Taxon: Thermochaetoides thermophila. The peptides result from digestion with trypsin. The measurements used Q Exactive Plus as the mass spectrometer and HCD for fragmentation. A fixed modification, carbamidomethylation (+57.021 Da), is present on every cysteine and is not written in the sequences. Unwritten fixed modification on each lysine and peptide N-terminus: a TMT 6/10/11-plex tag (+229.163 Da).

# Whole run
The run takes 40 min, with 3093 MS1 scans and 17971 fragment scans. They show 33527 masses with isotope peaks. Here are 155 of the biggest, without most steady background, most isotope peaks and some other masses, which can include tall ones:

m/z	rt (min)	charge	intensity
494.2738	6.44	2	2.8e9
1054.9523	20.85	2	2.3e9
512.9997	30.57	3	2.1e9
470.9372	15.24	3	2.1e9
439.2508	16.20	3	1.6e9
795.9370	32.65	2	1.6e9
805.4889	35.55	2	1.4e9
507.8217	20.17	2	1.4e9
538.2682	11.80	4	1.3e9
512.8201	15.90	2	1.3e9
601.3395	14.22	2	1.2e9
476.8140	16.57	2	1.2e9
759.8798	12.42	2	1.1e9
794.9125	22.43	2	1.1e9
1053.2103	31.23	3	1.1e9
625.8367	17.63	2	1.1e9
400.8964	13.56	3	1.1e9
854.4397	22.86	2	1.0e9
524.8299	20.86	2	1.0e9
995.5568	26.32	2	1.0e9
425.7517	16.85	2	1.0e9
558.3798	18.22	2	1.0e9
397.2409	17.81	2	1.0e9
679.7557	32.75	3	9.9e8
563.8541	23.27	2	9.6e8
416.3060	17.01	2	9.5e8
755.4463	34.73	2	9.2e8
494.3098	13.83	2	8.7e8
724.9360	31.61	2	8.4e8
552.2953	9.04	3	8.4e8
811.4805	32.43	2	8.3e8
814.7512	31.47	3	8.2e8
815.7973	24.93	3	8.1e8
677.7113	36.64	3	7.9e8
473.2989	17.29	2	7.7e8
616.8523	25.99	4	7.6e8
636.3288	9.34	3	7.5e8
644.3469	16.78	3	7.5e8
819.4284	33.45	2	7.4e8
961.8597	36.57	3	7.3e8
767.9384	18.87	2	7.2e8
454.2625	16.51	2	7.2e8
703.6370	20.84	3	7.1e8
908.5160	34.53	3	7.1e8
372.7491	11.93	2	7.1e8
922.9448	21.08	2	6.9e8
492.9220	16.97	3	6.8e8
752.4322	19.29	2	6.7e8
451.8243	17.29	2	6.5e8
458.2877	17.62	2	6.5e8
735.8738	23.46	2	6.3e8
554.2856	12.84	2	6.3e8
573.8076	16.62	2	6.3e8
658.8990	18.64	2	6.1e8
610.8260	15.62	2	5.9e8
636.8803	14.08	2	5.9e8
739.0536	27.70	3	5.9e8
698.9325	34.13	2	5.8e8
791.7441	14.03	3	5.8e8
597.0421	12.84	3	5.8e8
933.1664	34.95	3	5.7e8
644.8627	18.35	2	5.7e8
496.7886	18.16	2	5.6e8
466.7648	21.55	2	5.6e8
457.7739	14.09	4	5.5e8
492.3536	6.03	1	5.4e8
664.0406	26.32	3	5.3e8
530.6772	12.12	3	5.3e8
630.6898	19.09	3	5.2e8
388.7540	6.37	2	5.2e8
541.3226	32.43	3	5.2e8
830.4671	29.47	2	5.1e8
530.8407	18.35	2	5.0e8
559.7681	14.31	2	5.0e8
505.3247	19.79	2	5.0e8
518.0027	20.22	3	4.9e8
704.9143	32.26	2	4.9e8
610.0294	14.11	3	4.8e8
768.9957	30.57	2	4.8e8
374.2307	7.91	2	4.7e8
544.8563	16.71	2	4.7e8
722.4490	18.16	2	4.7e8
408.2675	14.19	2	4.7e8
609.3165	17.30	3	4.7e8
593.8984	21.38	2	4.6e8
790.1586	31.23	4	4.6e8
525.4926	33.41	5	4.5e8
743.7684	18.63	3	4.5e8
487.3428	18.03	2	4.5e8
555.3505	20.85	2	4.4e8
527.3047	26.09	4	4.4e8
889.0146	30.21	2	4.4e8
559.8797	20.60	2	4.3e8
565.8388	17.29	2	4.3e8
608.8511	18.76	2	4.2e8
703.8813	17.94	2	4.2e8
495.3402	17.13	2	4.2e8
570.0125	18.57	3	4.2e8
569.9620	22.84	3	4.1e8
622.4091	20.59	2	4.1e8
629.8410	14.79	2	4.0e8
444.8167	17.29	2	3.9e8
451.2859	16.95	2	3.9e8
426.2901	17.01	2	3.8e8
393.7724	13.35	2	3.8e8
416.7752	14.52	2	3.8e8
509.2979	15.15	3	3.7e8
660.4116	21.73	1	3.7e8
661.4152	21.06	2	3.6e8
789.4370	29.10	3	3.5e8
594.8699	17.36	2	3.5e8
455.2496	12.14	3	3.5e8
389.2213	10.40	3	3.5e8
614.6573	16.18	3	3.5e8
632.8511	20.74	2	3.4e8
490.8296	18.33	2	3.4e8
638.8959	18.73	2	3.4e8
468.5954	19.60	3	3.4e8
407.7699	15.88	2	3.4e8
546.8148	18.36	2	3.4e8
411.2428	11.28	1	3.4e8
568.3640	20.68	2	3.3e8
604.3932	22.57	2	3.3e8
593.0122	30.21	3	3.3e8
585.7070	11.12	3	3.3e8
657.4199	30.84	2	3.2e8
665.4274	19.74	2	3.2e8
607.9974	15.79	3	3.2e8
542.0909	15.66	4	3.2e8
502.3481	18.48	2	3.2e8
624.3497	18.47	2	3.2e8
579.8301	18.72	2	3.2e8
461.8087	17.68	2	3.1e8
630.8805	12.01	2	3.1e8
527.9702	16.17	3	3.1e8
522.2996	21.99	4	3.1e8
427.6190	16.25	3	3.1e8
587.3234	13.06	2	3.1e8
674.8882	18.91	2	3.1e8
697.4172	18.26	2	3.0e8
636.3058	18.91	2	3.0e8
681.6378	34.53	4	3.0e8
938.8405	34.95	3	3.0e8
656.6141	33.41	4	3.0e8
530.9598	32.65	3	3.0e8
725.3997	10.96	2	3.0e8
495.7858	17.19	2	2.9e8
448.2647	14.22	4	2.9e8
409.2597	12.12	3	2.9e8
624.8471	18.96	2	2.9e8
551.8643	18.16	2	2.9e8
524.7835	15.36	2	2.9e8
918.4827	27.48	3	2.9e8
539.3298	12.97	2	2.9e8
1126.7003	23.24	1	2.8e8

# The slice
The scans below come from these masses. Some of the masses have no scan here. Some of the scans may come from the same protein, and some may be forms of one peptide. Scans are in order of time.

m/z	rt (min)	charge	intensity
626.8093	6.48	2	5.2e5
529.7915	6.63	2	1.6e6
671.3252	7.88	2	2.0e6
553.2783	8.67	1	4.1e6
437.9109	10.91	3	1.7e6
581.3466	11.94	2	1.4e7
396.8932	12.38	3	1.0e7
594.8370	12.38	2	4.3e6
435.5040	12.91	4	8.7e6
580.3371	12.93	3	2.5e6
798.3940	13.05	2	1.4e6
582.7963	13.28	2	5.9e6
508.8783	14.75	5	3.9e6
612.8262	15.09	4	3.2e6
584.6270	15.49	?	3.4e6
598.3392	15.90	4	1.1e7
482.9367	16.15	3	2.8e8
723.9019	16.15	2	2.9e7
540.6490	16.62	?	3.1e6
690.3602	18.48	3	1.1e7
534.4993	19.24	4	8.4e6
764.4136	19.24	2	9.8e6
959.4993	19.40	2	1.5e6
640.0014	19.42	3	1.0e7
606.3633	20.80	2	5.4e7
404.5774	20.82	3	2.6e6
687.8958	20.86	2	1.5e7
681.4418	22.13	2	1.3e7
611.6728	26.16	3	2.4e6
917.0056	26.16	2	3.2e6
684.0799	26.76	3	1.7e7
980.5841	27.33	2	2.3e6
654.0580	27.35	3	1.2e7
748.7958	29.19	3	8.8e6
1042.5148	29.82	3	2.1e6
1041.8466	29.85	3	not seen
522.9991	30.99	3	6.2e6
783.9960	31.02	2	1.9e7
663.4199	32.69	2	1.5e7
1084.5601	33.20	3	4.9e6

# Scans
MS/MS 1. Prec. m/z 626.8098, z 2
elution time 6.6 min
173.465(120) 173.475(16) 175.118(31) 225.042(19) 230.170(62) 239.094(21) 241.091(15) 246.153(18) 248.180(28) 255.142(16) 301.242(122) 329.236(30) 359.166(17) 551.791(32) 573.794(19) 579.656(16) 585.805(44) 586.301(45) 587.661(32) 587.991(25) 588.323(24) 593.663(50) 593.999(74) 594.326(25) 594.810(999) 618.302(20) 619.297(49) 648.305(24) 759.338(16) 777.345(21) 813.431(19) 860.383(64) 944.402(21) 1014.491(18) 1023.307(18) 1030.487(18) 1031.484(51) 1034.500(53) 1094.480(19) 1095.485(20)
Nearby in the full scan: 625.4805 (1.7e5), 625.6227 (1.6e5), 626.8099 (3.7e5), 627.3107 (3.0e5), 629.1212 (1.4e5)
Suggested sequence: VM[Oxidation]ENSASNR
Confidence: 0.90
Not ruled out: none close
Peak annotations:
* 175.118 = y1+
* 648.305 = y6+
* 777.345 = y7+
* 329.236 = b1+
* 359.166 = y3-NH3+
* 759.338 = y7-H2O+
* 860.383 = y8-CH4SO+
* 813.431 = b6-CH4SO+
* 301.242 = a1+
* 594.810 = parent-CH4SO++
* 618.302 = parent-NH3++
* 230.170 = whole tag

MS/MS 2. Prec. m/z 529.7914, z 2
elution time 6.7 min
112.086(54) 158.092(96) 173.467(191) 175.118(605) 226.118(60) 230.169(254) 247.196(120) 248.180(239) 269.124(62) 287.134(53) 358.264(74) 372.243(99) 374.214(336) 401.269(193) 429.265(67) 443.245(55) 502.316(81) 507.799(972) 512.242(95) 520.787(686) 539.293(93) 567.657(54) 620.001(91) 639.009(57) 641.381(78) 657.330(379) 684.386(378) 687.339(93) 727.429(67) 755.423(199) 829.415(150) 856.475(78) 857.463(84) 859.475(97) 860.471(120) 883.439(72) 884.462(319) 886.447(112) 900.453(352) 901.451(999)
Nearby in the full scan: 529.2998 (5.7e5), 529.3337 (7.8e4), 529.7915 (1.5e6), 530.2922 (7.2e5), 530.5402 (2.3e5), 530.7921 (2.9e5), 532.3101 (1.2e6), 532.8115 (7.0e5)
Suggested sequence: not identified

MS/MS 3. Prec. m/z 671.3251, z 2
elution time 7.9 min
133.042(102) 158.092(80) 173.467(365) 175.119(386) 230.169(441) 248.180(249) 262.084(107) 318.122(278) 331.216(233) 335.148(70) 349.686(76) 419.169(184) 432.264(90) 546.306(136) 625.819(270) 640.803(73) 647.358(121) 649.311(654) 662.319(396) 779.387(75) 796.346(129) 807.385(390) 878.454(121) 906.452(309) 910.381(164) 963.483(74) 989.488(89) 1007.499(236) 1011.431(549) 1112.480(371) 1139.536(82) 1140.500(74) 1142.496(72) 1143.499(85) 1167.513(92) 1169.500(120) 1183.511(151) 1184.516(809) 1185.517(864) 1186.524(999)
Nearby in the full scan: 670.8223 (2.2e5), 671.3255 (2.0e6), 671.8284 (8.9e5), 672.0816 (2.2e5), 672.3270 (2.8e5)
Suggested sequence: TTNTCVTCR
Confidence: 0.99
Not ruled out: none close
Peak annotations:
* 175.119 = y1+
* 335.148 = y2+
* 796.346 = y6+
* 910.381 = y7+
* 1011.431 = y8+
* 331.216 = b1+
* 432.264 = b2+
* 546.306 = b3+
* 647.358 = b4+
* 807.385 = b5+
* 906.452 = b6+
* 1007.499 = b7+
* 158.092 = y1-NH3+
* 318.122 = y2-NH3+
* 419.169 = y3-NH3+
* 989.488 = b7-H2O+
* 779.387 = a5+
* 878.454 = a6+
* 662.319 = parent-H2O++
* 133.042 = immonium C(cam)
* 230.169 = whole tag

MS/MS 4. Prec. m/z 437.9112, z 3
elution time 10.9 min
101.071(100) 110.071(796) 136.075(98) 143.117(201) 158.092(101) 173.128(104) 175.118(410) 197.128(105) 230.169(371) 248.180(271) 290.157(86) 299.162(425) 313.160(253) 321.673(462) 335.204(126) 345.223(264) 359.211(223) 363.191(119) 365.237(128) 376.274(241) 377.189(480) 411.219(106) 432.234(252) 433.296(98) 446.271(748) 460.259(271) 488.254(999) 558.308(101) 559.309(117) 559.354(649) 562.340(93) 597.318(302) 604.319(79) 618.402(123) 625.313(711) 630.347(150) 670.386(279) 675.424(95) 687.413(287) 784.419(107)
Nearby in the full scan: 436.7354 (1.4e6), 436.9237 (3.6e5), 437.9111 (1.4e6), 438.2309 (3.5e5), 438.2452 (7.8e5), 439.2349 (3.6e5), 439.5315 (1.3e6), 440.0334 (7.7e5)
Suggested sequence: EEHQLTGLR
Confidence: 0.99
Not ruled out: none close
Peak annotations:
* 175.118 = y1+
* 345.223 = y3+
* 446.271 = y4+
* 559.354 = y5+
* 687.413 = y6+
* 359.211 = b1+
* 488.254 = b2+
* 625.313 = b3+
* 313.160 = b3++
* 377.189 = b4++
* 158.092 = y1-NH3+
* 670.386 = y6-NH3+
* 335.204 = y6-H2O++
* 460.259 = a2+
* 597.318 = a3+
* 432.234 = parent-NH3+++
* 101.071 = immonium Q
* 110.071 = immonium H
* 230.169 = whole tag

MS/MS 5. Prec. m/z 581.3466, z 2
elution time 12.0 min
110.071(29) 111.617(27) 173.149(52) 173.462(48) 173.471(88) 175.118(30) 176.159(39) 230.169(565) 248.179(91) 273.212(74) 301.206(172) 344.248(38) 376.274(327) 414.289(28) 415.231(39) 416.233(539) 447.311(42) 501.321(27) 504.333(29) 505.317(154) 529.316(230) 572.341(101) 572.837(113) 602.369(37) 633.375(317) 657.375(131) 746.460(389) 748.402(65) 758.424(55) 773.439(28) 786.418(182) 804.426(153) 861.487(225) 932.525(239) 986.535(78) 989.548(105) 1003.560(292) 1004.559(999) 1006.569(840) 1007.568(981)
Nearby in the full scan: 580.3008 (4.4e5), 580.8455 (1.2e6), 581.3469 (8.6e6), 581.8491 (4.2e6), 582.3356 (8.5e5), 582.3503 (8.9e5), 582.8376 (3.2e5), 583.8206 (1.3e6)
Suggested sequence: ALDDAAK
Confidence: 0.98
Not ruled out: none close
Peak annotations:
* 376.274 = y1+
* 447.311 = y2+
* 633.375 = y4+
* 748.402 = y5+
* 861.487 = y6+
* 301.206 = b1+
* 414.289 = b2+
* 529.316 = b3+
* 786.418 = b6+
* 273.212 = a1+
* 501.321 = a3+
* 758.424 = a6+
* 572.341 = parent-H2O++
* 572.837 = parent-NH3++
* 230.169 = whole tag

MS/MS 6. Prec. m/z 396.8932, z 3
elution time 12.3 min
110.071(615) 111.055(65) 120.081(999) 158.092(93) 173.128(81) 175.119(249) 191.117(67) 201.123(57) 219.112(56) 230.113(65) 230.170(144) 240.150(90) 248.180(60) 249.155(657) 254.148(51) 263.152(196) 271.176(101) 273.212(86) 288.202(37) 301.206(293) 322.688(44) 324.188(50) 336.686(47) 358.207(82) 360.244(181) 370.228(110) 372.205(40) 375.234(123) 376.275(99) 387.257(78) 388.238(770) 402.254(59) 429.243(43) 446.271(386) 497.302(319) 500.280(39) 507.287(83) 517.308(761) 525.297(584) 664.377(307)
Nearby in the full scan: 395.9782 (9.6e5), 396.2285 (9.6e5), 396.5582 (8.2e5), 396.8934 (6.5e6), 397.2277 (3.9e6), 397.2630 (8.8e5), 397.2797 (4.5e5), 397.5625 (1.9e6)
Suggested sequence: ASHFAASLR
Confidence: 0.99
Not ruled out: none close
Peak annotations:
* 175.119 = y1+
* 288.202 = y2+
* 375.234 = y3+
* 446.271 = y4+
* 517.308 = y5+
* 664.377 = y6+
* 301.206 = b1+
* 388.238 = b2+
* 525.297 = b3+
* 263.152 = b3++
* 336.686 = b4++
* 372.205 = b5++
* 158.092 = y1-NH3+
* 271.176 = y2-NH3+
* 358.207 = y3-NH3+
* 429.243 = y4-NH3+
* 500.280 = y5-NH3+
* 370.228 = b2-H2O+
* 507.287 = b3-H2O+
* 254.148 = b3-H2O++
* 273.212 = a1+
* 360.244 = a2+
* 497.302 = a3+
* 173.128 = int. SL-CO
* 191.117 = int. FA-CO
* 201.123 = int. SL
* 219.112 = int. FA
* 230.113 = int. AAS
* 110.071 = immonium H
* 120.081 = immonium F
* 230.170 = whole tag

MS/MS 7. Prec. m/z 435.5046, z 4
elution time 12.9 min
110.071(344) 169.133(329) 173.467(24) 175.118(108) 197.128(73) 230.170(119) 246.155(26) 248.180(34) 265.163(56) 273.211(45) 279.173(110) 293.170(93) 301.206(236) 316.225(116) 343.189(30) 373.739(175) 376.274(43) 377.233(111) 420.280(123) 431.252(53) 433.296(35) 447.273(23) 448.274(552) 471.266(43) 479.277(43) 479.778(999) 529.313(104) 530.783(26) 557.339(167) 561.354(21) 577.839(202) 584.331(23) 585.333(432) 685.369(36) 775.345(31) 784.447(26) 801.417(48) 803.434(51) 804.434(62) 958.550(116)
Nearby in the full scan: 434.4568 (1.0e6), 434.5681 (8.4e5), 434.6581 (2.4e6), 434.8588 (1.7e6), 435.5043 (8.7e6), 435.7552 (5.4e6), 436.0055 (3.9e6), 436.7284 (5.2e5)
Suggested sequence: AFHPVPDDKVR
Confidence: 0.99
Not ruled out: none close
Peak annotations:
* 175.118 = y1+
* 316.225 = y3++
* 373.739 = y4++
* 431.252 = y5++
* 958.550 = y6+
* 479.778 = y6++
* 529.313 = y7++
* 577.839 = y8++
* 301.206 = b1+
* 448.274 = b2+
* 585.333 = b3+
* 293.170 = b3++
* 471.266 = y6-NH3++
* 273.211 = a1+
* 420.280 = a2+
* 557.339 = a3+
* 169.133 = int. PV-CO
* 197.128 = int. PV
* 685.369 = int. PDDK
* 110.071 = immonium H
* 230.170 = whole tag

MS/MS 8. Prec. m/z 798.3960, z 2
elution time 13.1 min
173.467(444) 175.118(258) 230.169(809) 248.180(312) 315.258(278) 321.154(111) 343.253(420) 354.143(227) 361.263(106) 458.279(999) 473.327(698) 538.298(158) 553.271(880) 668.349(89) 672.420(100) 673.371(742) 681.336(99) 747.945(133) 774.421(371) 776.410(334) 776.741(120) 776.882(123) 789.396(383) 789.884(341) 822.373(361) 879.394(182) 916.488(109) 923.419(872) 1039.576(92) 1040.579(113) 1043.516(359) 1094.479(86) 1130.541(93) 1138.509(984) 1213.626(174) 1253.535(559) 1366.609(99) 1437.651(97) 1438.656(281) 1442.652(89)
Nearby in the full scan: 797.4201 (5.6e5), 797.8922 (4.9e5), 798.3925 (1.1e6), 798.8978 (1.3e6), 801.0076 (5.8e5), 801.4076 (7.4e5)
Suggested sequence: IN[Deamidated]TNTPGDSQYR
Confidence: 0.99
Not ruled out: none close
Peak annotations:
* 175.118 = y1+
* 553.271 = y4+
* 822.373 = y7+
* 923.419 = y8+
* 1138.509 = y10+
* 1253.535 = y11+
* 343.253 = b1+
* 458.279 = b2+
* 673.371 = b4+
* 774.421 = b5+
* 1043.516 = b8+
* 1130.541 = b9+
* 321.154 = y2-NH3+
* 315.258 = a1+
* 789.396 = parent-H2O++
* 789.884 = parent-NH3++
* 230.169 = whole tag

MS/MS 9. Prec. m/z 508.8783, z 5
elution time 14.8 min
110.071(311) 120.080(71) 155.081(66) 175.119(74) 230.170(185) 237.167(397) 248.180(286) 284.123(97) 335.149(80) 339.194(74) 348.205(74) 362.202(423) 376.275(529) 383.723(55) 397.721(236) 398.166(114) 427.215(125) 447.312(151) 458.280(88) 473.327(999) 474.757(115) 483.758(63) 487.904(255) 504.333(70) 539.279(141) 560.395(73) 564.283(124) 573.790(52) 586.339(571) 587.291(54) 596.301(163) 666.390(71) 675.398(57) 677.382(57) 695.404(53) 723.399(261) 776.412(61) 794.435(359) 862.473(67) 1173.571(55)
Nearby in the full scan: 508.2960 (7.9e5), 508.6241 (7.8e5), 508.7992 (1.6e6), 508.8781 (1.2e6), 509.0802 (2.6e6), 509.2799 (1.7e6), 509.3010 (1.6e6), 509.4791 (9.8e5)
Suggested sequence: no confident match

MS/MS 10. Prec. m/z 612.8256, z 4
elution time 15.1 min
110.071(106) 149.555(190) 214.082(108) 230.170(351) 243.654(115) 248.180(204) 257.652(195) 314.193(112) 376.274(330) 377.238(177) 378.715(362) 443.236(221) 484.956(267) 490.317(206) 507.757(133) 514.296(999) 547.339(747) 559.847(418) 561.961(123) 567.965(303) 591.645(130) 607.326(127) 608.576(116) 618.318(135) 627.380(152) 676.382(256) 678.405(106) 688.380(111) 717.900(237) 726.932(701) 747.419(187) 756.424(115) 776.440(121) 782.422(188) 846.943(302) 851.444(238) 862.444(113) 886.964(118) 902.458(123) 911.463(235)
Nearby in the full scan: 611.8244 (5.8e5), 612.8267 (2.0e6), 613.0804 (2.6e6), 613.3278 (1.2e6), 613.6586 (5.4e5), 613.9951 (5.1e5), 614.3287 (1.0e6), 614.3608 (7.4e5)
Suggested sequence: FHIEEEGKGTDAEGNK
Confidence: 0.99
Not ruled out: none close
Peak annotations:
* 376.274 = y1+
* 490.317 = y2+
* 547.339 = y3+
* 676.382 = y4+
* 747.419 = y5+
* 862.444 = y6+
* 717.900 = y10++
* 782.422 = y11++
* 846.943 = y12++
* 911.463 = y13++
* 377.238 = b1+
* 514.296 = b2+
* 257.652 = b2++
* 627.380 = b3+
* 314.193 = b3++
* 756.424 = b4+
* 378.715 = b4++
* 443.236 = b5++
* 507.757 = b6++
* 851.444 = b11++
* 567.965 = b11+++
* 886.964 = b12++
* 591.645 = b12+++
* 902.458 = y13-H2O++
* 608.576 = parent-NH3++++
* 110.071 = immonium H
* 230.170 = whole tag

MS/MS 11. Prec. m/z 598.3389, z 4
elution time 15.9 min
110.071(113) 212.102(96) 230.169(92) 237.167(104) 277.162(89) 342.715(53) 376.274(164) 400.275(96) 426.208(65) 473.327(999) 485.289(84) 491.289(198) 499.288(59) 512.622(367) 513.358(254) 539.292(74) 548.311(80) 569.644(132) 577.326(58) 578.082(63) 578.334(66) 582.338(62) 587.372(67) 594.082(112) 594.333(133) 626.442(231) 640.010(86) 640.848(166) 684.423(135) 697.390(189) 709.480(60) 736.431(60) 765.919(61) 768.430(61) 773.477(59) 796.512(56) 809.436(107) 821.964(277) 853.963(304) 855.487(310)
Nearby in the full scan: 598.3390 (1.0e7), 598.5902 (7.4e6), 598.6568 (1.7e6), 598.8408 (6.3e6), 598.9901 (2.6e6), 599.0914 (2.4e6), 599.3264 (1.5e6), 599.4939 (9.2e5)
Suggested sequence: AVILM[Oxidation]SHLGRPN[Deamidated]GNPNPK
Confidence: 0.95
Not ruled out: none close
Peak annotations:
* 376.274 = y1+
* 473.327 = y2+
* 237.167 = y2++
* 587.372 = y3+
* 684.423 = y4+
* 342.715 = y4++
* 855.487 = y6+
* 640.848 = y10++
* 697.390 = y11++
* 765.919 = y12++
* 809.436 = y13++
* 400.275 = b2+
* 513.358 = b3+
* 626.442 = b4+
* 773.477 = b5+
* 499.288 = b7++
* 768.430 = b12++
* 512.622 = b12+++
* 853.963 = b14++
* 569.644 = b14+++
* 640.010 = b16+++
* 709.480 = b5-CH4SO+
* 796.512 = b6-CH4SO+
* 582.338 = parent-CH4SO++++
* 594.082 = parent-NH3++++
* 212.102 = int. NP
* 426.208 = int. GRPN[Deamidated]
* 110.071 = immonium H
* 230.169 = whole tag
* 594.333 = parent-NH3++++ 13C

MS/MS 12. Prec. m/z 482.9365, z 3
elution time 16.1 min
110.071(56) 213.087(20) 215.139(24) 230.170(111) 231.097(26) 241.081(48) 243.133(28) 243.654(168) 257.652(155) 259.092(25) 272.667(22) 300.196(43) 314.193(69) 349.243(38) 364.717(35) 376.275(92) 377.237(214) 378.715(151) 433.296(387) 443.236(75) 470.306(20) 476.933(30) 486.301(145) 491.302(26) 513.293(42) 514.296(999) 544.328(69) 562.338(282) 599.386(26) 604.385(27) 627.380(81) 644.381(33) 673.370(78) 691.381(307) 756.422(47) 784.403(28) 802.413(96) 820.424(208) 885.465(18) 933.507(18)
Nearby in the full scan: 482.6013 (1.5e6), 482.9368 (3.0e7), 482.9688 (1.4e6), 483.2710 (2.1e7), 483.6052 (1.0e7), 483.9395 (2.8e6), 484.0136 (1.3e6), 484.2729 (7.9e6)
Relative to scan 10, this peptide measures about 1001.49 Da lighter. Recurring here: scan 10's b2+, b2++, b3+, b3++, b4+, b4++, b5++ and y1+.
Suggested sequence: FHIEEEGK
Confidence: 0.99
Not ruled out: none close
Peak annotations:
* 376.275 = y1+
* 433.296 = y2+
* 562.338 = y3+
* 691.381 = y4+
* 820.424 = y5+
* 933.507 = y6+
* 377.237 = b1+
* 514.296 = b2+
* 257.652 = b2++
* 627.380 = b3+
* 314.193 = b3++
* 756.422 = b4+
* 378.715 = b4++
* 885.465 = b5+
* 443.236 = b5++
* 544.328 = y3-H2O+
* 272.667 = y3-H2O++
* 673.370 = y4-H2O+
* 802.413 = y5-H2O+
* 349.243 = a1+
* 486.301 = a2+
* 599.386 = a3+
* 476.933 = parent-H2O+++
* 215.139 = int. IE-CO
* 231.097 = int. EE-CO
* 241.081 = int. EE-H2O
* 243.133 = int. IE
* 259.092 = int. EE
* 110.071 = immonium H
* 230.170 = whole tag

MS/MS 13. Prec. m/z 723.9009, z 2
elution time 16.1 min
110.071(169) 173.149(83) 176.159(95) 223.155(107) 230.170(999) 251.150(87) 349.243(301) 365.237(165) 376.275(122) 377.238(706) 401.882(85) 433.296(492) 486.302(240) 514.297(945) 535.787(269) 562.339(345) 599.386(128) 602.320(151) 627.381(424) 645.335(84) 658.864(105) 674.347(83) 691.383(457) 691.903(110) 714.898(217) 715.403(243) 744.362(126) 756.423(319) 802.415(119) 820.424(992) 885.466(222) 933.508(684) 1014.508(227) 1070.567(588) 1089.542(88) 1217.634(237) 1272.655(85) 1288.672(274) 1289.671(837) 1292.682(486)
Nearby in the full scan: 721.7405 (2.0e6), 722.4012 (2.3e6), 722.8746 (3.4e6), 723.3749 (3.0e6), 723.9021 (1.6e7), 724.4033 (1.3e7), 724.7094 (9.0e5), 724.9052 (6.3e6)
The same neutral mass as scan 12, in a different charge state and at about the same time. The peaks in common include that scan's b4+, b5+, y1+, y2+, y3+, y4+, y5+ and y6+.
Suggested sequence: FHIEEEGK
Confidence: 0.99
Not ruled out: none close
Peak annotations:
* 376.275 = y1+
* 433.296 = y2+
* 562.339 = y3+
* 691.383 = y4+
* 820.424 = y5+
* 933.508 = y6+
* 1070.567 = y7+
* 535.787 = y7++
* 377.238 = b1+
* 514.297 = b2+
* 627.381 = b3+
* 756.423 = b4+
* 885.466 = b5+
* 1014.508 = b6+
* 802.415 = y5-H2O+
* 349.243 = a1+
* 486.302 = a2+
* 599.386 = a3+
* 714.898 = parent-H2O++
* 223.155 = int. HI-CO
* 251.150 = int. HI
* 110.071 = immonium H
* 230.170 = whole tag
* 715.403 = parent-H2O++ 13C

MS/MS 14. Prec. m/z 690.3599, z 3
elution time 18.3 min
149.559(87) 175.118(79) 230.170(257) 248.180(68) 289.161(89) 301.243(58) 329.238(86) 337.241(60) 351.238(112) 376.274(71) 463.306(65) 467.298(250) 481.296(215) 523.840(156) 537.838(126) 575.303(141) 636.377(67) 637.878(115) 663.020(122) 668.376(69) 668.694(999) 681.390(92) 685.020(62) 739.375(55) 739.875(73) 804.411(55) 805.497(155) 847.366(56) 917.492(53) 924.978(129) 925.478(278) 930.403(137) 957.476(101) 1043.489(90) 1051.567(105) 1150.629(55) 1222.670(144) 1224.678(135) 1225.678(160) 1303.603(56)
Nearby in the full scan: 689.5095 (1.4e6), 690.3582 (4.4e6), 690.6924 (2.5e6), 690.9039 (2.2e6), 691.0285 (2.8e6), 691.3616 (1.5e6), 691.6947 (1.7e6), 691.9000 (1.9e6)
Suggested sequence: no peptide assigned

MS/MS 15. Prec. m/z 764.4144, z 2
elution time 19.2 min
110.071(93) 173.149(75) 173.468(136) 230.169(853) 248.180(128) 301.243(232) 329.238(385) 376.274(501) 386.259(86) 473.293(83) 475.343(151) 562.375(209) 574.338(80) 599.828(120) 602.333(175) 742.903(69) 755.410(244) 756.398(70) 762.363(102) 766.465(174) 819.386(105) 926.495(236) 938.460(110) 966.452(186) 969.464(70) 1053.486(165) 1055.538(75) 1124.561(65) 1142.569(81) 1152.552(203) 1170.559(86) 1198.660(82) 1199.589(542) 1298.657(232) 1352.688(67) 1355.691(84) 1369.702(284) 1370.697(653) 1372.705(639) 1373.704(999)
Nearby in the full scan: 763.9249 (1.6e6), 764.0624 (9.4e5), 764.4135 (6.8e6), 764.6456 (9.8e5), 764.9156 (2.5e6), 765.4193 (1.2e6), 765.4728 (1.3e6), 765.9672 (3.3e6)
Suggested sequence: VGSECGFSVK
Confidence: 0.99
Not ruled out: none close
Peak annotations:
* 376.274 = y1+
* 475.343 = y2+
* 562.375 = y3+
* 766.465 = y5+
* 926.495 = y6+
* 1055.538 = y7+
* 1142.569 = y8+
* 1199.589 = y9+
* 329.238 = b1+
* 386.259 = b2+
* 473.293 = b3+
* 602.333 = b4+
* 762.363 = b5+
* 819.386 = b6+
* 966.452 = b7+
* 1053.486 = b8+
* 1152.552 = b9+
* 1124.561 = y8-H2O+
* 301.243 = a1+
* 574.338 = a4+
* 938.460 = a7+
* 755.410 = parent-H2O++
* 230.169 = whole tag

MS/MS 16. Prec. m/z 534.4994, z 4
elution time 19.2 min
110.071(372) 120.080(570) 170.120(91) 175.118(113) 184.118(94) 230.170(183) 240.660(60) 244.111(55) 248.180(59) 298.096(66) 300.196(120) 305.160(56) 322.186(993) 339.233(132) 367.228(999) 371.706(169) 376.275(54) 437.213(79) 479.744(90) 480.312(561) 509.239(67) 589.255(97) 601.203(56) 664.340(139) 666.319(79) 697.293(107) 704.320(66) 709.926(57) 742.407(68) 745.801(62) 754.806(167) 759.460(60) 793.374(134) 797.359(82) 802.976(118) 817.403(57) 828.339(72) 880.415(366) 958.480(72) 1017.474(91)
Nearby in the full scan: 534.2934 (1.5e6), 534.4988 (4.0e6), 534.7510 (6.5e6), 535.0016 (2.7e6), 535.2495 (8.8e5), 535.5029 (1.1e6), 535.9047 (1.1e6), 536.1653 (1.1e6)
Suggested sequence: HLFDTDCHSENLDFR
Confidence: 0.99
Not ruled out: none close
Peak annotations:
* 175.118 = y1+
* 322.186 = y2+
* 437.213 = y3+
* 664.340 = y5+
* 793.374 = y6+
* 880.415 = y7+
* 1017.474 = y8+
* 509.239 = y8++
* 589.255 = y9++
* 697.293 = y11++
* 754.806 = y12++
* 828.339 = y13++
* 367.228 = b1+
* 184.118 = b1++
* 480.312 = b2+
* 240.660 = b2++
* 742.407 = b4+
* 371.706 = b4++
* 958.480 = b6+
* 479.744 = b6++
* 305.160 = y2-NH3+
* 745.801 = y12-H2O++
* 339.233 = a1+
* 298.096 = int. CH
* 110.071 = immonium H
* 120.080 = immonium F
* 230.170 = whole tag

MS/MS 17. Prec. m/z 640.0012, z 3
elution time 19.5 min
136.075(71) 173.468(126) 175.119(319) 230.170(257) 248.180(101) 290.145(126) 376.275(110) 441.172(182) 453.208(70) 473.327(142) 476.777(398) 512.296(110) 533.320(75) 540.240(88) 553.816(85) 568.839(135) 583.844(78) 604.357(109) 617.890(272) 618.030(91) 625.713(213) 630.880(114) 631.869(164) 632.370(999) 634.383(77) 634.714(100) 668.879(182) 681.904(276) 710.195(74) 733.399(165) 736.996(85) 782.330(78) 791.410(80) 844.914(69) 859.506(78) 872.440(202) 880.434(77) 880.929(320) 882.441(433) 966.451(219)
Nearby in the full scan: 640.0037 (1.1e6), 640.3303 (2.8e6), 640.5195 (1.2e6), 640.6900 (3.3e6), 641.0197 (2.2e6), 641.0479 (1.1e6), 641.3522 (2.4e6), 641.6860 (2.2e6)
Suggested sequence: SKYDALAEEYDR
Confidence: 0.99
Not ruled out: none close
Peak annotations:
* 175.119 = y1+
* 290.145 = y2+
* 453.208 = y3+
* 782.330 = y6+
* 966.451 = y8+
* 476.777 = b4++
* 512.296 = b5++
* 568.839 = b6++
* 604.357 = b7++
* 668.879 = b8++
* 733.399 = b9++
* 872.440 = b11++
* 136.075 = immonium Y
* 230.170 = whole tag

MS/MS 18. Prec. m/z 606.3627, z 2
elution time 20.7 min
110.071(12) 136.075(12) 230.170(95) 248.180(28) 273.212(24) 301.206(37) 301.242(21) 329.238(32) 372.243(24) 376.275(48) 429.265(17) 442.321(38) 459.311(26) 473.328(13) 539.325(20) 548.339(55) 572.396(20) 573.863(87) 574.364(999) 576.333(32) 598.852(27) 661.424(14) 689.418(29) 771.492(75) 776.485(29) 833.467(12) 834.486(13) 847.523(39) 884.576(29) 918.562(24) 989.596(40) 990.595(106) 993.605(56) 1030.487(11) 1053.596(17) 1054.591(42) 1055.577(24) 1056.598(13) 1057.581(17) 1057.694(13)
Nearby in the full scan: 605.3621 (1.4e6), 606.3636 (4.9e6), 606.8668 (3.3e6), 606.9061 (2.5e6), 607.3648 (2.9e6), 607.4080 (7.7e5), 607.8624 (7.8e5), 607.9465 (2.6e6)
Suggested sequence: AAGFLM[Oxidation]K
Confidence: 0.90
Not ruled out: none close
Peak annotations:
* 376.275 = y1+
* 301.206 = b1+
* 372.243 = b2+
* 429.265 = b3+
* 576.333 = b4+
* 689.418 = b5+
* 459.311 = y2-CH4SO+
* 572.396 = y3-CH4SO+
* 776.485 = y5-CH4SO+
* 847.523 = y6-CH4SO+
* 273.212 = a1+
* 548.339 = a4+
* 661.424 = a5+
* 574.364 = parent-CH4SO++
* 230.170 = whole tag

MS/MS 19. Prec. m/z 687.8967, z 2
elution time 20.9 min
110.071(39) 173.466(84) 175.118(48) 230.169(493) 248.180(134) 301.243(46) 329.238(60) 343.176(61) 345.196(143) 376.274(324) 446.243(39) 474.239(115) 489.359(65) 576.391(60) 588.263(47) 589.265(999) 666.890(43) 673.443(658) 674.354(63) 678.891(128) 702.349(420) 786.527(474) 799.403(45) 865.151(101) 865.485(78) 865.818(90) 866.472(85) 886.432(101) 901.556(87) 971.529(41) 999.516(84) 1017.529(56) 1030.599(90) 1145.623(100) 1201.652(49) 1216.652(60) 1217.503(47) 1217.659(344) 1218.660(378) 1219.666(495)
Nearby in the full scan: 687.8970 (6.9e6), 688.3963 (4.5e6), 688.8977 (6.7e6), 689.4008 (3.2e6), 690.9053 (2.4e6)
Suggested sequence: DEDLPSLK
Confidence: 0.99
Not ruled out: none close
Peak annotations:
* 376.274 = y1+
* 489.359 = y2+
* 576.391 = y3+
* 673.443 = y4+
* 786.527 = y5+
* 901.556 = y6+
* 1030.599 = y7+
* 345.196 = b1+
* 474.239 = b2+
* 589.265 = b3+
* 702.349 = b4+
* 799.403 = b5+
* 886.432 = b6+
* 999.516 = b7+
* 446.243 = a2+
* 674.354 = a4+
* 971.529 = a7+
* 678.891 = parent-H2O++
* 230.169 = whole tag

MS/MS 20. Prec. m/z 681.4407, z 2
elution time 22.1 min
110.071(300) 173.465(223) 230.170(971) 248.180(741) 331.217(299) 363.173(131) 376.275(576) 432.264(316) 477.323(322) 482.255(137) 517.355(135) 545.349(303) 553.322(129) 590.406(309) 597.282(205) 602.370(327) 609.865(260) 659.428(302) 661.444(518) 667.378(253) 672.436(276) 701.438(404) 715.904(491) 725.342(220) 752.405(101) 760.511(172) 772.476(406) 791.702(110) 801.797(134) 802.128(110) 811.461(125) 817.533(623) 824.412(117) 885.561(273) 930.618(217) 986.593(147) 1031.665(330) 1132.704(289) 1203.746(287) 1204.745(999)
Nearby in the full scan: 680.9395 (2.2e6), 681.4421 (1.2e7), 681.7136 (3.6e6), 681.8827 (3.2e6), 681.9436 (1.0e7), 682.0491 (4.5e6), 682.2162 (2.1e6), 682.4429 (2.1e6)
Suggested sequence: TTLGVALTK
Confidence: 0.99
Not ruled out: none close
Peak annotations:
* 376.275 = y1+
* 477.323 = y2+
* 590.406 = y3+
* 661.444 = y4+
* 760.511 = y5+
* 817.533 = y6+
* 930.618 = y7+
* 1031.665 = y8+
* 331.217 = b1+
* 432.264 = b2+
* 545.349 = b3+
* 602.370 = b4+
* 701.438 = b5+
* 772.476 = b6+
* 885.561 = b7+
* 517.355 = a3+
* 672.436 = parent-H2O++
* 230.170 = whole tag

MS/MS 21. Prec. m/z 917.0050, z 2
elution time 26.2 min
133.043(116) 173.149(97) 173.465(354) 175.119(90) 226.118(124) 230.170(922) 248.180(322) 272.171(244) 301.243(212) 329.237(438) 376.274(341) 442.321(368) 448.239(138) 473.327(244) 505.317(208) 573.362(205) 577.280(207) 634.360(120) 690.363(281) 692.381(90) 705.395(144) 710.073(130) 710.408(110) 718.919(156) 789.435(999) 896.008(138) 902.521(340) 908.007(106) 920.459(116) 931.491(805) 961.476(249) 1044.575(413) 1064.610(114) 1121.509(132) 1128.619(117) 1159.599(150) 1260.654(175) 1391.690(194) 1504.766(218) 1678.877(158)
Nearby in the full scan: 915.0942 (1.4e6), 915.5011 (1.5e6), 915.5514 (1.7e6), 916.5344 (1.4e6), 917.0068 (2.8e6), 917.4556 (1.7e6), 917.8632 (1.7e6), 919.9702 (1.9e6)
Suggested sequence: VLMTDLPEAEEK
Confidence: 0.99
Not ruled out: none close
Peak annotations:
* 376.274 = y1+
* 505.317 = y2+
* 634.360 = y3+
* 705.395 = y4+
* 931.491 = y6+
* 1044.575 = y7+
* 1159.599 = y8+
* 1260.654 = y9+
* 1391.690 = y10+
* 1504.766 = y11+
* 329.237 = b1+
* 442.321 = b2+
* 573.362 = b3+
* 789.435 = b5+
* 902.521 = b6+
* 1128.619 = b8+
* 301.243 = a1+
* 908.007 = parent-H2O++
* 230.170 = whole tag

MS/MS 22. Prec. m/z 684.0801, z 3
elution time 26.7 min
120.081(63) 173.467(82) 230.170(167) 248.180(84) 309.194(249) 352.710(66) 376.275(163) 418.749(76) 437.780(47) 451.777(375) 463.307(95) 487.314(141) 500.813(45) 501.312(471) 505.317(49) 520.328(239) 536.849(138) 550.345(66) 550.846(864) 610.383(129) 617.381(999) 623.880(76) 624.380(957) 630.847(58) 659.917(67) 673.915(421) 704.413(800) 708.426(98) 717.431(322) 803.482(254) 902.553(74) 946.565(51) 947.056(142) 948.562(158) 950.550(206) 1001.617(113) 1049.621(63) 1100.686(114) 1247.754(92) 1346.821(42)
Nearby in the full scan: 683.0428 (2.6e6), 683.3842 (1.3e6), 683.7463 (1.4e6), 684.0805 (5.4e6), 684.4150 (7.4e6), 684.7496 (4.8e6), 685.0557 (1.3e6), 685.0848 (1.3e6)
Suggested sequence: KWEVVFVSPGSK
Confidence: 0.99
Not ruled out: none close
Peak annotations:
* 376.275 = y1+
* 463.307 = y2+
* 520.328 = y3+
* 617.381 = y4+
* 309.194 = y4++
* 704.413 = y5+
* 352.710 = y5++
* 803.482 = y6+
* 950.550 = y7+
* 1049.621 = y8+
* 902.553 = b3+
* 451.777 = b3++
* 1001.617 = b4+
* 501.312 = b4++
* 1100.686 = b5+
* 550.846 = b5++
* 1247.754 = b6+
* 624.380 = b6++
* 1346.821 = b7+
* 673.915 = b7++
* 717.431 = b8++
* 708.426 = b8-H2O++
* 120.081 = immonium F
* 230.170 = whole tag

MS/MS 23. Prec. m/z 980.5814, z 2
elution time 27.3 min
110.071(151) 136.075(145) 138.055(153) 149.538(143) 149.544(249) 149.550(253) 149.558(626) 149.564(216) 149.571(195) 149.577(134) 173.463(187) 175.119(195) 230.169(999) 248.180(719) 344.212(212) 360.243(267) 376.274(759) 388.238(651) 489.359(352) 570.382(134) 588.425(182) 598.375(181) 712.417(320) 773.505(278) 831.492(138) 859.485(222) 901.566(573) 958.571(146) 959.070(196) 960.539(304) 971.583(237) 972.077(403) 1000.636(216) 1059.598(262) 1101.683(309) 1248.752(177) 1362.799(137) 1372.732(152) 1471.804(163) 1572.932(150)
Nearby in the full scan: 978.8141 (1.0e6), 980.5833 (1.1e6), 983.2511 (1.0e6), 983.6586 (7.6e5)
Suggested sequence: GTPLNFTVGAGQVIK
Confidence: 0.99
Not ruled out: none close
Peak annotations:
* 376.274 = y1+
* 489.359 = y2+
* 588.425 = y3+
* 773.505 = y5+
* 901.566 = y7+
* 1000.636 = y8+
* 1101.683 = y9+
* 1248.752 = y10+
* 1362.799 = y11+
* 1572.932 = y13+
* 388.238 = b2+
* 598.375 = b4+
* 712.417 = b5+
* 859.485 = b6+
* 960.539 = b7+
* 1059.598 = b8+
* 1372.732 = b12+
* 1471.804 = b13+
* 360.243 = a2+
* 570.382 = a4+
* 831.492 = a6+
* 971.583 = parent-H2O++
* 972.077 = parent-NH3++
* 230.169 = whole tag

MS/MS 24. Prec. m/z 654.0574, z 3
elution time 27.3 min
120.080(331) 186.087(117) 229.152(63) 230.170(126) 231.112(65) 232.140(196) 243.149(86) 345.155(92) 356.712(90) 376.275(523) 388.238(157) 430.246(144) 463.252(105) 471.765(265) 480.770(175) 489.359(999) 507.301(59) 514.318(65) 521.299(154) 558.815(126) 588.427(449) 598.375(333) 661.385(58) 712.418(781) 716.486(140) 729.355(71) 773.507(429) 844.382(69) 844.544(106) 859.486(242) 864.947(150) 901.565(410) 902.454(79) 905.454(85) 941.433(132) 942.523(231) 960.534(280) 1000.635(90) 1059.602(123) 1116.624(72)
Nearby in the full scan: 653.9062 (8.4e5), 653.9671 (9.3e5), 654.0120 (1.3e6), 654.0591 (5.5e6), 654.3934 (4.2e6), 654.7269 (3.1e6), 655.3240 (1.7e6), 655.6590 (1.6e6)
Same neutral mass as scan 23, in a different charge state and at about the same time. Shared peaks include that scan's b7+, b8+, y1+, y2+, y3+, y5+, y7+ and y8+.
Suggested sequence: GTPLNFTVGAGQVIK
Confidence: 0.99
Not ruled out: none close
Peak annotations:
* 376.275 = y1+
* 489.359 = y2+
* 588.427 = y3+
* 716.486 = y4+
* 773.507 = y5+
* 844.544 = y6+
* 901.565 = y7+
* 1000.635 = y8+
* 388.238 = b2+
* 598.375 = b4+
* 712.418 = b5+
* 859.486 = b6+
* 960.534 = b7+
* 1059.602 = b8+
* 1116.624 = b9+
* 942.523 = b7-H2O+
* 186.087 = int. GQ
* 120.080 = immonium F
* 230.170 = whole tag

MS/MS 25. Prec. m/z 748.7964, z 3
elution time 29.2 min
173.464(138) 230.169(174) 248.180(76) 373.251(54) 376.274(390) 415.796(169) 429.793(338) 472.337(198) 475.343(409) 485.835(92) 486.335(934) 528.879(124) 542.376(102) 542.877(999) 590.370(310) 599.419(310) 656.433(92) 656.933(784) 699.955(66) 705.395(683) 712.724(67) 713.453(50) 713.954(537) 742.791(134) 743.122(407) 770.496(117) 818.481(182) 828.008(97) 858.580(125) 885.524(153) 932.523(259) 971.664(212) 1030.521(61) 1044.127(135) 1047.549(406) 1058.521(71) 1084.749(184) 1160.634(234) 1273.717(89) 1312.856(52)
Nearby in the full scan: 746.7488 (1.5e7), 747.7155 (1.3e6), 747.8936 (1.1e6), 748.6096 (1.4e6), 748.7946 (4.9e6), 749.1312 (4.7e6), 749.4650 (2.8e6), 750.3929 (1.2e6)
Suggested sequence: KTGLIIIDNIDDVK
Confidence: 0.99
Not ruled out: none close
Peak annotations:
* 376.274 = y1+
* 475.343 = y2+
* 590.370 = y3+
* 705.395 = y4+
* 818.481 = y5+
* 932.523 = y6+
* 1047.549 = y7+
* 1160.634 = y8+
* 1273.717 = y9+
* 373.251 = b3++
* 858.580 = b4+
* 429.793 = b4++
* 971.664 = b5+
* 486.335 = b5++
* 1084.749 = b6+
* 542.877 = b6++
* 599.419 = b7++
* 1312.856 = b8+
* 656.933 = b8++
* 713.954 = b9++
* 770.496 = b10++
* 828.008 = b11++
* 885.524 = b12++
* 1030.521 = y7-NH3+
* 742.791 = parent-H2O+++
* 743.122 = parent-NH3+++
* 230.169 = whole tag

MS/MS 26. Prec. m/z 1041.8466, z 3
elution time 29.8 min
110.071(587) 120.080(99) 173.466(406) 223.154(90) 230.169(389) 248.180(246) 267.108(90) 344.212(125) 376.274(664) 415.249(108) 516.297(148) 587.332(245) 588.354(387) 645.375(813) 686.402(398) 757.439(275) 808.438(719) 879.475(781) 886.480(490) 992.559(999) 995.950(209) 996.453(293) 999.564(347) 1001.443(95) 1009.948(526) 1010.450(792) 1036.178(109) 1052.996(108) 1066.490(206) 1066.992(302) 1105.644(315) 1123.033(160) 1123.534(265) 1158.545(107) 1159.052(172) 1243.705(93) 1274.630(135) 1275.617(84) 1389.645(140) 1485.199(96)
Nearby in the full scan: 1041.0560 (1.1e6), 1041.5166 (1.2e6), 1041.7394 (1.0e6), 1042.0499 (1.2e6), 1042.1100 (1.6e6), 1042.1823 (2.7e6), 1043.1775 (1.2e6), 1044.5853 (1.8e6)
Suggested sequence: NATAVAELCDDSFEEHILAYGPDK
Confidence: 0.99
Not ruled out: none close
Peak annotations:
* 376.274 = y1+
* 588.354 = y3+
* 645.375 = y4+
* 808.438 = y5+
* 879.475 = y6+
* 992.559 = y7+
* 1105.644 = y8+
* 344.212 = b1+
* 415.249 = b2+
* 516.297 = b3+
* 587.332 = b4+
* 686.402 = b5+
* 757.439 = b6+
* 886.480 = b7+
* 999.564 = b8+
* 1274.630 = b10+
* 1389.645 = b11+
* 1009.948 = b16++
* 1066.490 = b17++
* 1123.033 = b18++
* 1158.545 = b19++
* 1001.443 = b16-NH3++
* 1036.178 = parent-NH3+++
* 267.108 = int. EH
* 110.071 = immonium H
* 120.080 = immonium F
* 230.169 = whole tag
* 1010.450 = b16++ 13C
* 1066.992 = b17++ 13C
* 1123.534 = b18++ 13C
* 1159.052 = b19++ 13C

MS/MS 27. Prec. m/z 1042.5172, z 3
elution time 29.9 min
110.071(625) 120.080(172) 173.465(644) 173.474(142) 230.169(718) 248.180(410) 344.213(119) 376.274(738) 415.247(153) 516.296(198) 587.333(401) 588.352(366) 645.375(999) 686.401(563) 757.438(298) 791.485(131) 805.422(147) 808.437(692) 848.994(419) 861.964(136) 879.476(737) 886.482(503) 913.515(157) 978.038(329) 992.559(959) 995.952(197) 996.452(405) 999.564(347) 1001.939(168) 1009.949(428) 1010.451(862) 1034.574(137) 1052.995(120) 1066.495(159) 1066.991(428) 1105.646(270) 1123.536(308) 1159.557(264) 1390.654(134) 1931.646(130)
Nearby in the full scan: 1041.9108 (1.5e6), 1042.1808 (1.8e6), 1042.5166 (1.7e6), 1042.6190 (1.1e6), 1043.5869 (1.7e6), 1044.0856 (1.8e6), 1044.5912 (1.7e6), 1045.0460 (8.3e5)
Suggested sequence: NATAVAELCDDSFEEHILAYGPDK at M+2
Confidence: 0.99
Not ruled out: none close
Peak annotations:
* 376.274 = y1+
* 588.352 = y3+
* 645.375 = y4+
* 808.437 = y5+
* 879.476 = y6+
* 992.559 = y7+
* 1105.646 = y8+
* 1390.654 = y23++
* 344.213 = b1+
* 415.247 = b2+
* 516.296 = b3+
* 587.333 = b4+
* 686.401 = b5+
* 757.438 = b6+
* 886.482 = b7+
* 999.564 = b8+
* 1009.949 = b16++
* 1066.495 = b17++
* 110.071 = immonium H
* 120.080 = immonium F
* 230.169 = whole tag
* 1010.451 = b16++ 13C
* 1066.991 = b17++ 13C

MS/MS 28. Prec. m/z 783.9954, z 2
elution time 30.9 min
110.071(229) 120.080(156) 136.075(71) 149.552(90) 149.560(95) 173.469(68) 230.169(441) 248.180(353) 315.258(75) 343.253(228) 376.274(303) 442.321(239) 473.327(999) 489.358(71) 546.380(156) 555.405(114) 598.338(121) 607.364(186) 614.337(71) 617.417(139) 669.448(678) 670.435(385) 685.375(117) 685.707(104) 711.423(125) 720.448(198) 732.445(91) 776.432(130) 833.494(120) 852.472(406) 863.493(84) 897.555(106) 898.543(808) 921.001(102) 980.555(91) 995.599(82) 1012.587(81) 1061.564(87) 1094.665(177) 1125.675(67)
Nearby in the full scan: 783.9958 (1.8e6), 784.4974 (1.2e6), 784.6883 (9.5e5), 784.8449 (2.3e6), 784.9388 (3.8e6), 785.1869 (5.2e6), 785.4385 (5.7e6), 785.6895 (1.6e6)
Suggested sequence: LVIDLDPVPK
Confidence: 0.99
Not ruled out: none close
Peak annotations:
* 376.274 = y1+
* 473.327 = y2+
* 669.448 = y4+
* 897.555 = y6+
* 1012.587 = y7+
* 1125.675 = y8+
* 343.253 = b1+
* 442.321 = b2+
* 555.405 = b3+
* 670.435 = b4+
* 898.543 = b6+
* 995.599 = b7+
* 1094.665 = b8+
* 315.258 = a1+
* 230.169 = whole tag

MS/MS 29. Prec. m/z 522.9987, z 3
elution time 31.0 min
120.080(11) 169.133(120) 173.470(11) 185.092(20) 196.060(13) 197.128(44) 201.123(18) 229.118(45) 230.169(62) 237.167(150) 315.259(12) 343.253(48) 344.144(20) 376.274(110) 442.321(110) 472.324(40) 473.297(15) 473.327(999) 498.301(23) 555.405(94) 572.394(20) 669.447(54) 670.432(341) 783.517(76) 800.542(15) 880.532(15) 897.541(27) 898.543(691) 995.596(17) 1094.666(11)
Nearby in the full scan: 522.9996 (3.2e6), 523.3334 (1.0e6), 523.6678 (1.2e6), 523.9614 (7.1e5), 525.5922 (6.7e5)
The same neutral mass as scan 28, in a different charge state and at about the same time. The peaks in common include scan 28's b3+, b4+, b6+, b7+, b8+, y1+, y2+ and y4+.
Suggested sequence: LVIDLDPVPK
Confidence: 0.99
Not ruled out: none close
Peak annotations:
* 376.274 = y1+
* 473.327 = y2+
* 237.167 = y2++
* 572.394 = y3+
* 669.447 = y4+
* 343.253 = b1+
* 442.321 = b2+
* 555.405 = b3+
* 670.432 = b4+
* 783.517 = b5+
* 898.543 = b6+
* 995.596 = b7+
* 1094.666 = b8+
* 880.532 = b6-H2O+
* 315.259 = a1+
* 169.133 = int. PV-CO
* 197.128 = int. PV
* 201.123 = int. ID-CO
* 229.118 = int. ID
* 344.144 = int. DLD
* 230.169 = whole tag

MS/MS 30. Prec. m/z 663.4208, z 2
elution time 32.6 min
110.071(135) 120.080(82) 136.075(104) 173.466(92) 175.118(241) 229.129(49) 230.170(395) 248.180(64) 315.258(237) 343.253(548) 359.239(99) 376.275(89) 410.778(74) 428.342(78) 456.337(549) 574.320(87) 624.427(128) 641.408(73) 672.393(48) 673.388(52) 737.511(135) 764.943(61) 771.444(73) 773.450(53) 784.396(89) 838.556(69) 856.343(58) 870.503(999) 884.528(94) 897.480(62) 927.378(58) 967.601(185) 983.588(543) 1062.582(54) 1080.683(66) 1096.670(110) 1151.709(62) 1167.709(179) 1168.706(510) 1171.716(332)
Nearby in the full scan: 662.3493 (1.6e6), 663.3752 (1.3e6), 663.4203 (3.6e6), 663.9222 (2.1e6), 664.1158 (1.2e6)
Suggested sequence: IIPALTELAR
Confidence: 0.99
Not ruled out: none close
Peak annotations:
* 175.118 = y1+
* 359.239 = y3+
* 773.450 = y7+
* 870.503 = y8+
* 983.588 = y9+
* 343.253 = b1+
* 456.337 = b2+
* 624.427 = b4+
* 737.511 = b5+
* 838.556 = b6+
* 967.601 = b7+
* 1080.683 = b8+
* 229.129 = y2-NH3+
* 315.258 = a1+
* 428.342 = a2+
* 230.170 = whole tag

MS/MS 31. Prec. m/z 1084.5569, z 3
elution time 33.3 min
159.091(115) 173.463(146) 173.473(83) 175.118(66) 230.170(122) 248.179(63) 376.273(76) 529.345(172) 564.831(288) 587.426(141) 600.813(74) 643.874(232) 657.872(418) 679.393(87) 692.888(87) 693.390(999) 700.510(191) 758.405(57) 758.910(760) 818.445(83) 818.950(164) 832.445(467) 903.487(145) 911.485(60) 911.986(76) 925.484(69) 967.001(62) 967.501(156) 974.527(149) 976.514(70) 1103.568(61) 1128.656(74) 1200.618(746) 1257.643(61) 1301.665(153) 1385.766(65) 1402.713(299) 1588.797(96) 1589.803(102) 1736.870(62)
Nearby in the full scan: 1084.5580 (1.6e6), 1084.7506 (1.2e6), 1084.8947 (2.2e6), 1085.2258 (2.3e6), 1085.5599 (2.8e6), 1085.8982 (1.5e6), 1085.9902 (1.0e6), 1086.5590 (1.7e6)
Suggested sequence: KLPGCNWAMFWTTPEAATSDQLLR
Confidence: 0.99
Not ruled out: none close
Peak annotations:
* 175.118 = y1+
* 529.345 = y4+
* 832.445 = y7+
* 903.487 = y8+
* 974.527 = y9+
* 1103.568 = y10+
* 1200.618 = y11+
* 600.813 = y11++
* 1301.665 = y12+
* 1402.713 = y13+
* 1588.797 = y14+
* 587.426 = b1+
* 700.510 = b2+
* 1128.656 = b6+
* 564.831 = b6++
* 657.872 = b7++
* 1385.766 = b8+
* 693.390 = b8++
* 758.910 = b9++
* 925.484 = b11++
* 967.001 = b12-H2O++
* 967.501 = b12-NH3++
* 159.091 = immonium W
* 230.170 = whole tag
* 1589.803 = y14+ 13C

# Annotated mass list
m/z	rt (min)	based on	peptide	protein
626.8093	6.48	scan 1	VM[Oxidation]ENSASNR	Putative GTPase-activating protein (G0S1T0)
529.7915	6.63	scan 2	unlabelled	-
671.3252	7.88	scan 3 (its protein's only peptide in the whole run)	TTNTCVTCR	Zn(2)-C6 fungal-type domain-containing protein (G0SD37) (rests on one peptide)
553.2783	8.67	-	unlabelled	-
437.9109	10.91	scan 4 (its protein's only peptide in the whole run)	EEHQLTGLR	Phospholipase/carboxylesterase/thioesterase domain-containing protein (G0S701) (rests on one peptide)
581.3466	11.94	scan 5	ALDDAAK	tRNA ligase (G0S6G2)
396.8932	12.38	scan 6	ASHFAASLR	Phospholipase (G0S8L2)
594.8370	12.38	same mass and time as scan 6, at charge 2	ASHFAASLR	Phospholipase (G0S8L2)
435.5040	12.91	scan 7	AFHPVPDDKVR	Phospholipase (G0S8L2)
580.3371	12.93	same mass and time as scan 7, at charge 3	AFHPVPDDKVR	Phospholipase (G0S8L2)
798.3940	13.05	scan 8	IN[Deamidated]TNTPGDSQYR	Phospholipase (G0S8L2)
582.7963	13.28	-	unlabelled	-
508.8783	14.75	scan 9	unlabelled	-
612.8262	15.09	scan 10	FHIEEEGKGTDAEGNK	Phosphoglycerate kinase (G0S7X8)
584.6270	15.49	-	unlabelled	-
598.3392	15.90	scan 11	AVILM[Oxidation]SHLGRPN[Deamidated]GNPNPK	Phosphoglycerate kinase (G0S7X8)
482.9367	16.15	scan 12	FHIEEEGK	Phosphoglycerate kinase (G0S7X8)
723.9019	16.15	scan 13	FHIEEEGK	Phosphoglycerate kinase (G0S7X8)
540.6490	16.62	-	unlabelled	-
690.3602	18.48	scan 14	unlabelled	-
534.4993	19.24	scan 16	HLFDTDCHSENLDFR	Putative GTPase-activating protein (G0S1T0)
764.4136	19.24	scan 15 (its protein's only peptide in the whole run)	VGSECGFSVK	Uncharacterized protein (G0SGJ6) (rests on one peptide)
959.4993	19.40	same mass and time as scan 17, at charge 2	SKYDALAEEYDR	Putative GTPase-activating protein (G0S1T0)
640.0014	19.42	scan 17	SKYDALAEEYDR	Putative GTPase-activating protein (G0S1T0)
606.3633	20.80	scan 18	AAGFLM[Oxidation]K	Phosphoglycerate kinase (G0S7X8)
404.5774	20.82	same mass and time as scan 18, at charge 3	AAGFLM[Oxidation]K	Phosphoglycerate kinase (G0S7X8)
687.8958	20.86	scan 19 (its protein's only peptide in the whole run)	DEDLPSLK	HMG box domain-containing protein (G0S0C7) (rests on one peptide)
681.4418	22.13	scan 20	TTLGVALTK	tRNA ligase (G0S6G2)
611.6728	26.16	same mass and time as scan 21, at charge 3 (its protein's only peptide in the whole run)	VLMTDLPEAEEK	Uncharacterized protein (G0S952) (rests on one peptide)
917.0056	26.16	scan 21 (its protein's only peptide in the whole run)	VLMTDLPEAEEK	Uncharacterized protein (G0S952) (rests on one peptide)
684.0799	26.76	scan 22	KWEVVFVSPGSK	Phosphopantothenate-cysteine ligase-like protein (G0S176)
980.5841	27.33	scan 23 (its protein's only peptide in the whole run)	GTPLNFTVGAGQVIK	peptidylprolyl isomerase (G0SH14) (rests on one peptide)
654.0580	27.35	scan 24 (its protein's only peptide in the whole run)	GTPLNFTVGAGQVIK	peptidylprolyl isomerase (G0SH14) (rests on one peptide)
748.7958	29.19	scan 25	KTGLIIIDNIDDVK	tRNA ligase (G0S6G2)
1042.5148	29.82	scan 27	NATAVAELCDDSFEEHILAYGPDK at M+2	tRNA ligase (G0S6G2)
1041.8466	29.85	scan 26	NATAVAELCDDSFEEHILAYGPDK	tRNA ligase (G0S6G2)
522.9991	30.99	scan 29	LVIDLDPVPK	Phosphopantothenate-cysteine ligase-like protein (G0S176)
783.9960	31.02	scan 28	LVIDLDPVPK	Phosphopantothenate-cysteine ligase-like protein (G0S176)
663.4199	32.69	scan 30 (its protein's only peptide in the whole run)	IIPALTELAR	Putative pyridoxal phosphate binding protein (G0SG06) (rests on one peptide)
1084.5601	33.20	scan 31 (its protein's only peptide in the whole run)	KLPGCNWAMFWTTPEAATSDQLLR	Amino-acid acetyltransferase, mitochondrial (G0S5H4) (rests on one peptide)

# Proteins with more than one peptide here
- Scans 1, 16 and 17: 3 peptides of Putative GTPase-activating protein (CTHT_0014700, G0S1T0, Chaetomium thermophilum). These scans cover residues 175-186, 563-577 and 654-662 of its 710 residues.
- Scans 5, 20, 25, 26 and 27: 4 peptides of tRNA ligase (CTHT_0034810, G0S6G2, Chaetomium thermophilum). These scans cover residues 47-53, 212-235, 269-282 and 431-439 of its 846 residues.
- Scans 6, 7 and 8: 3 peptides of Phospholipase (CTHT_0038480, G0S8L2, Chaetomium thermophilum). These scans cover residues 568-579, 684-692 and 762-772 of its 862 residues.
- Scans 10, 11, 12, 13 and 18: 4 peptides of Phosphoglycerate kinase (CTHT_0037370, G0S7X8, Chaetomium thermophilum). These scans cover residues 58-75, 124-139 and 185-191 of its 418 residues.
- Scans 22, 28 and 29: 2 peptides of Phosphopantothenate-cysteine ligase-like protein (CTHT_0012610, G0S176, Chaetomium thermophilum). These scans cover residues 256-265 and 317-328 of its 394 residues.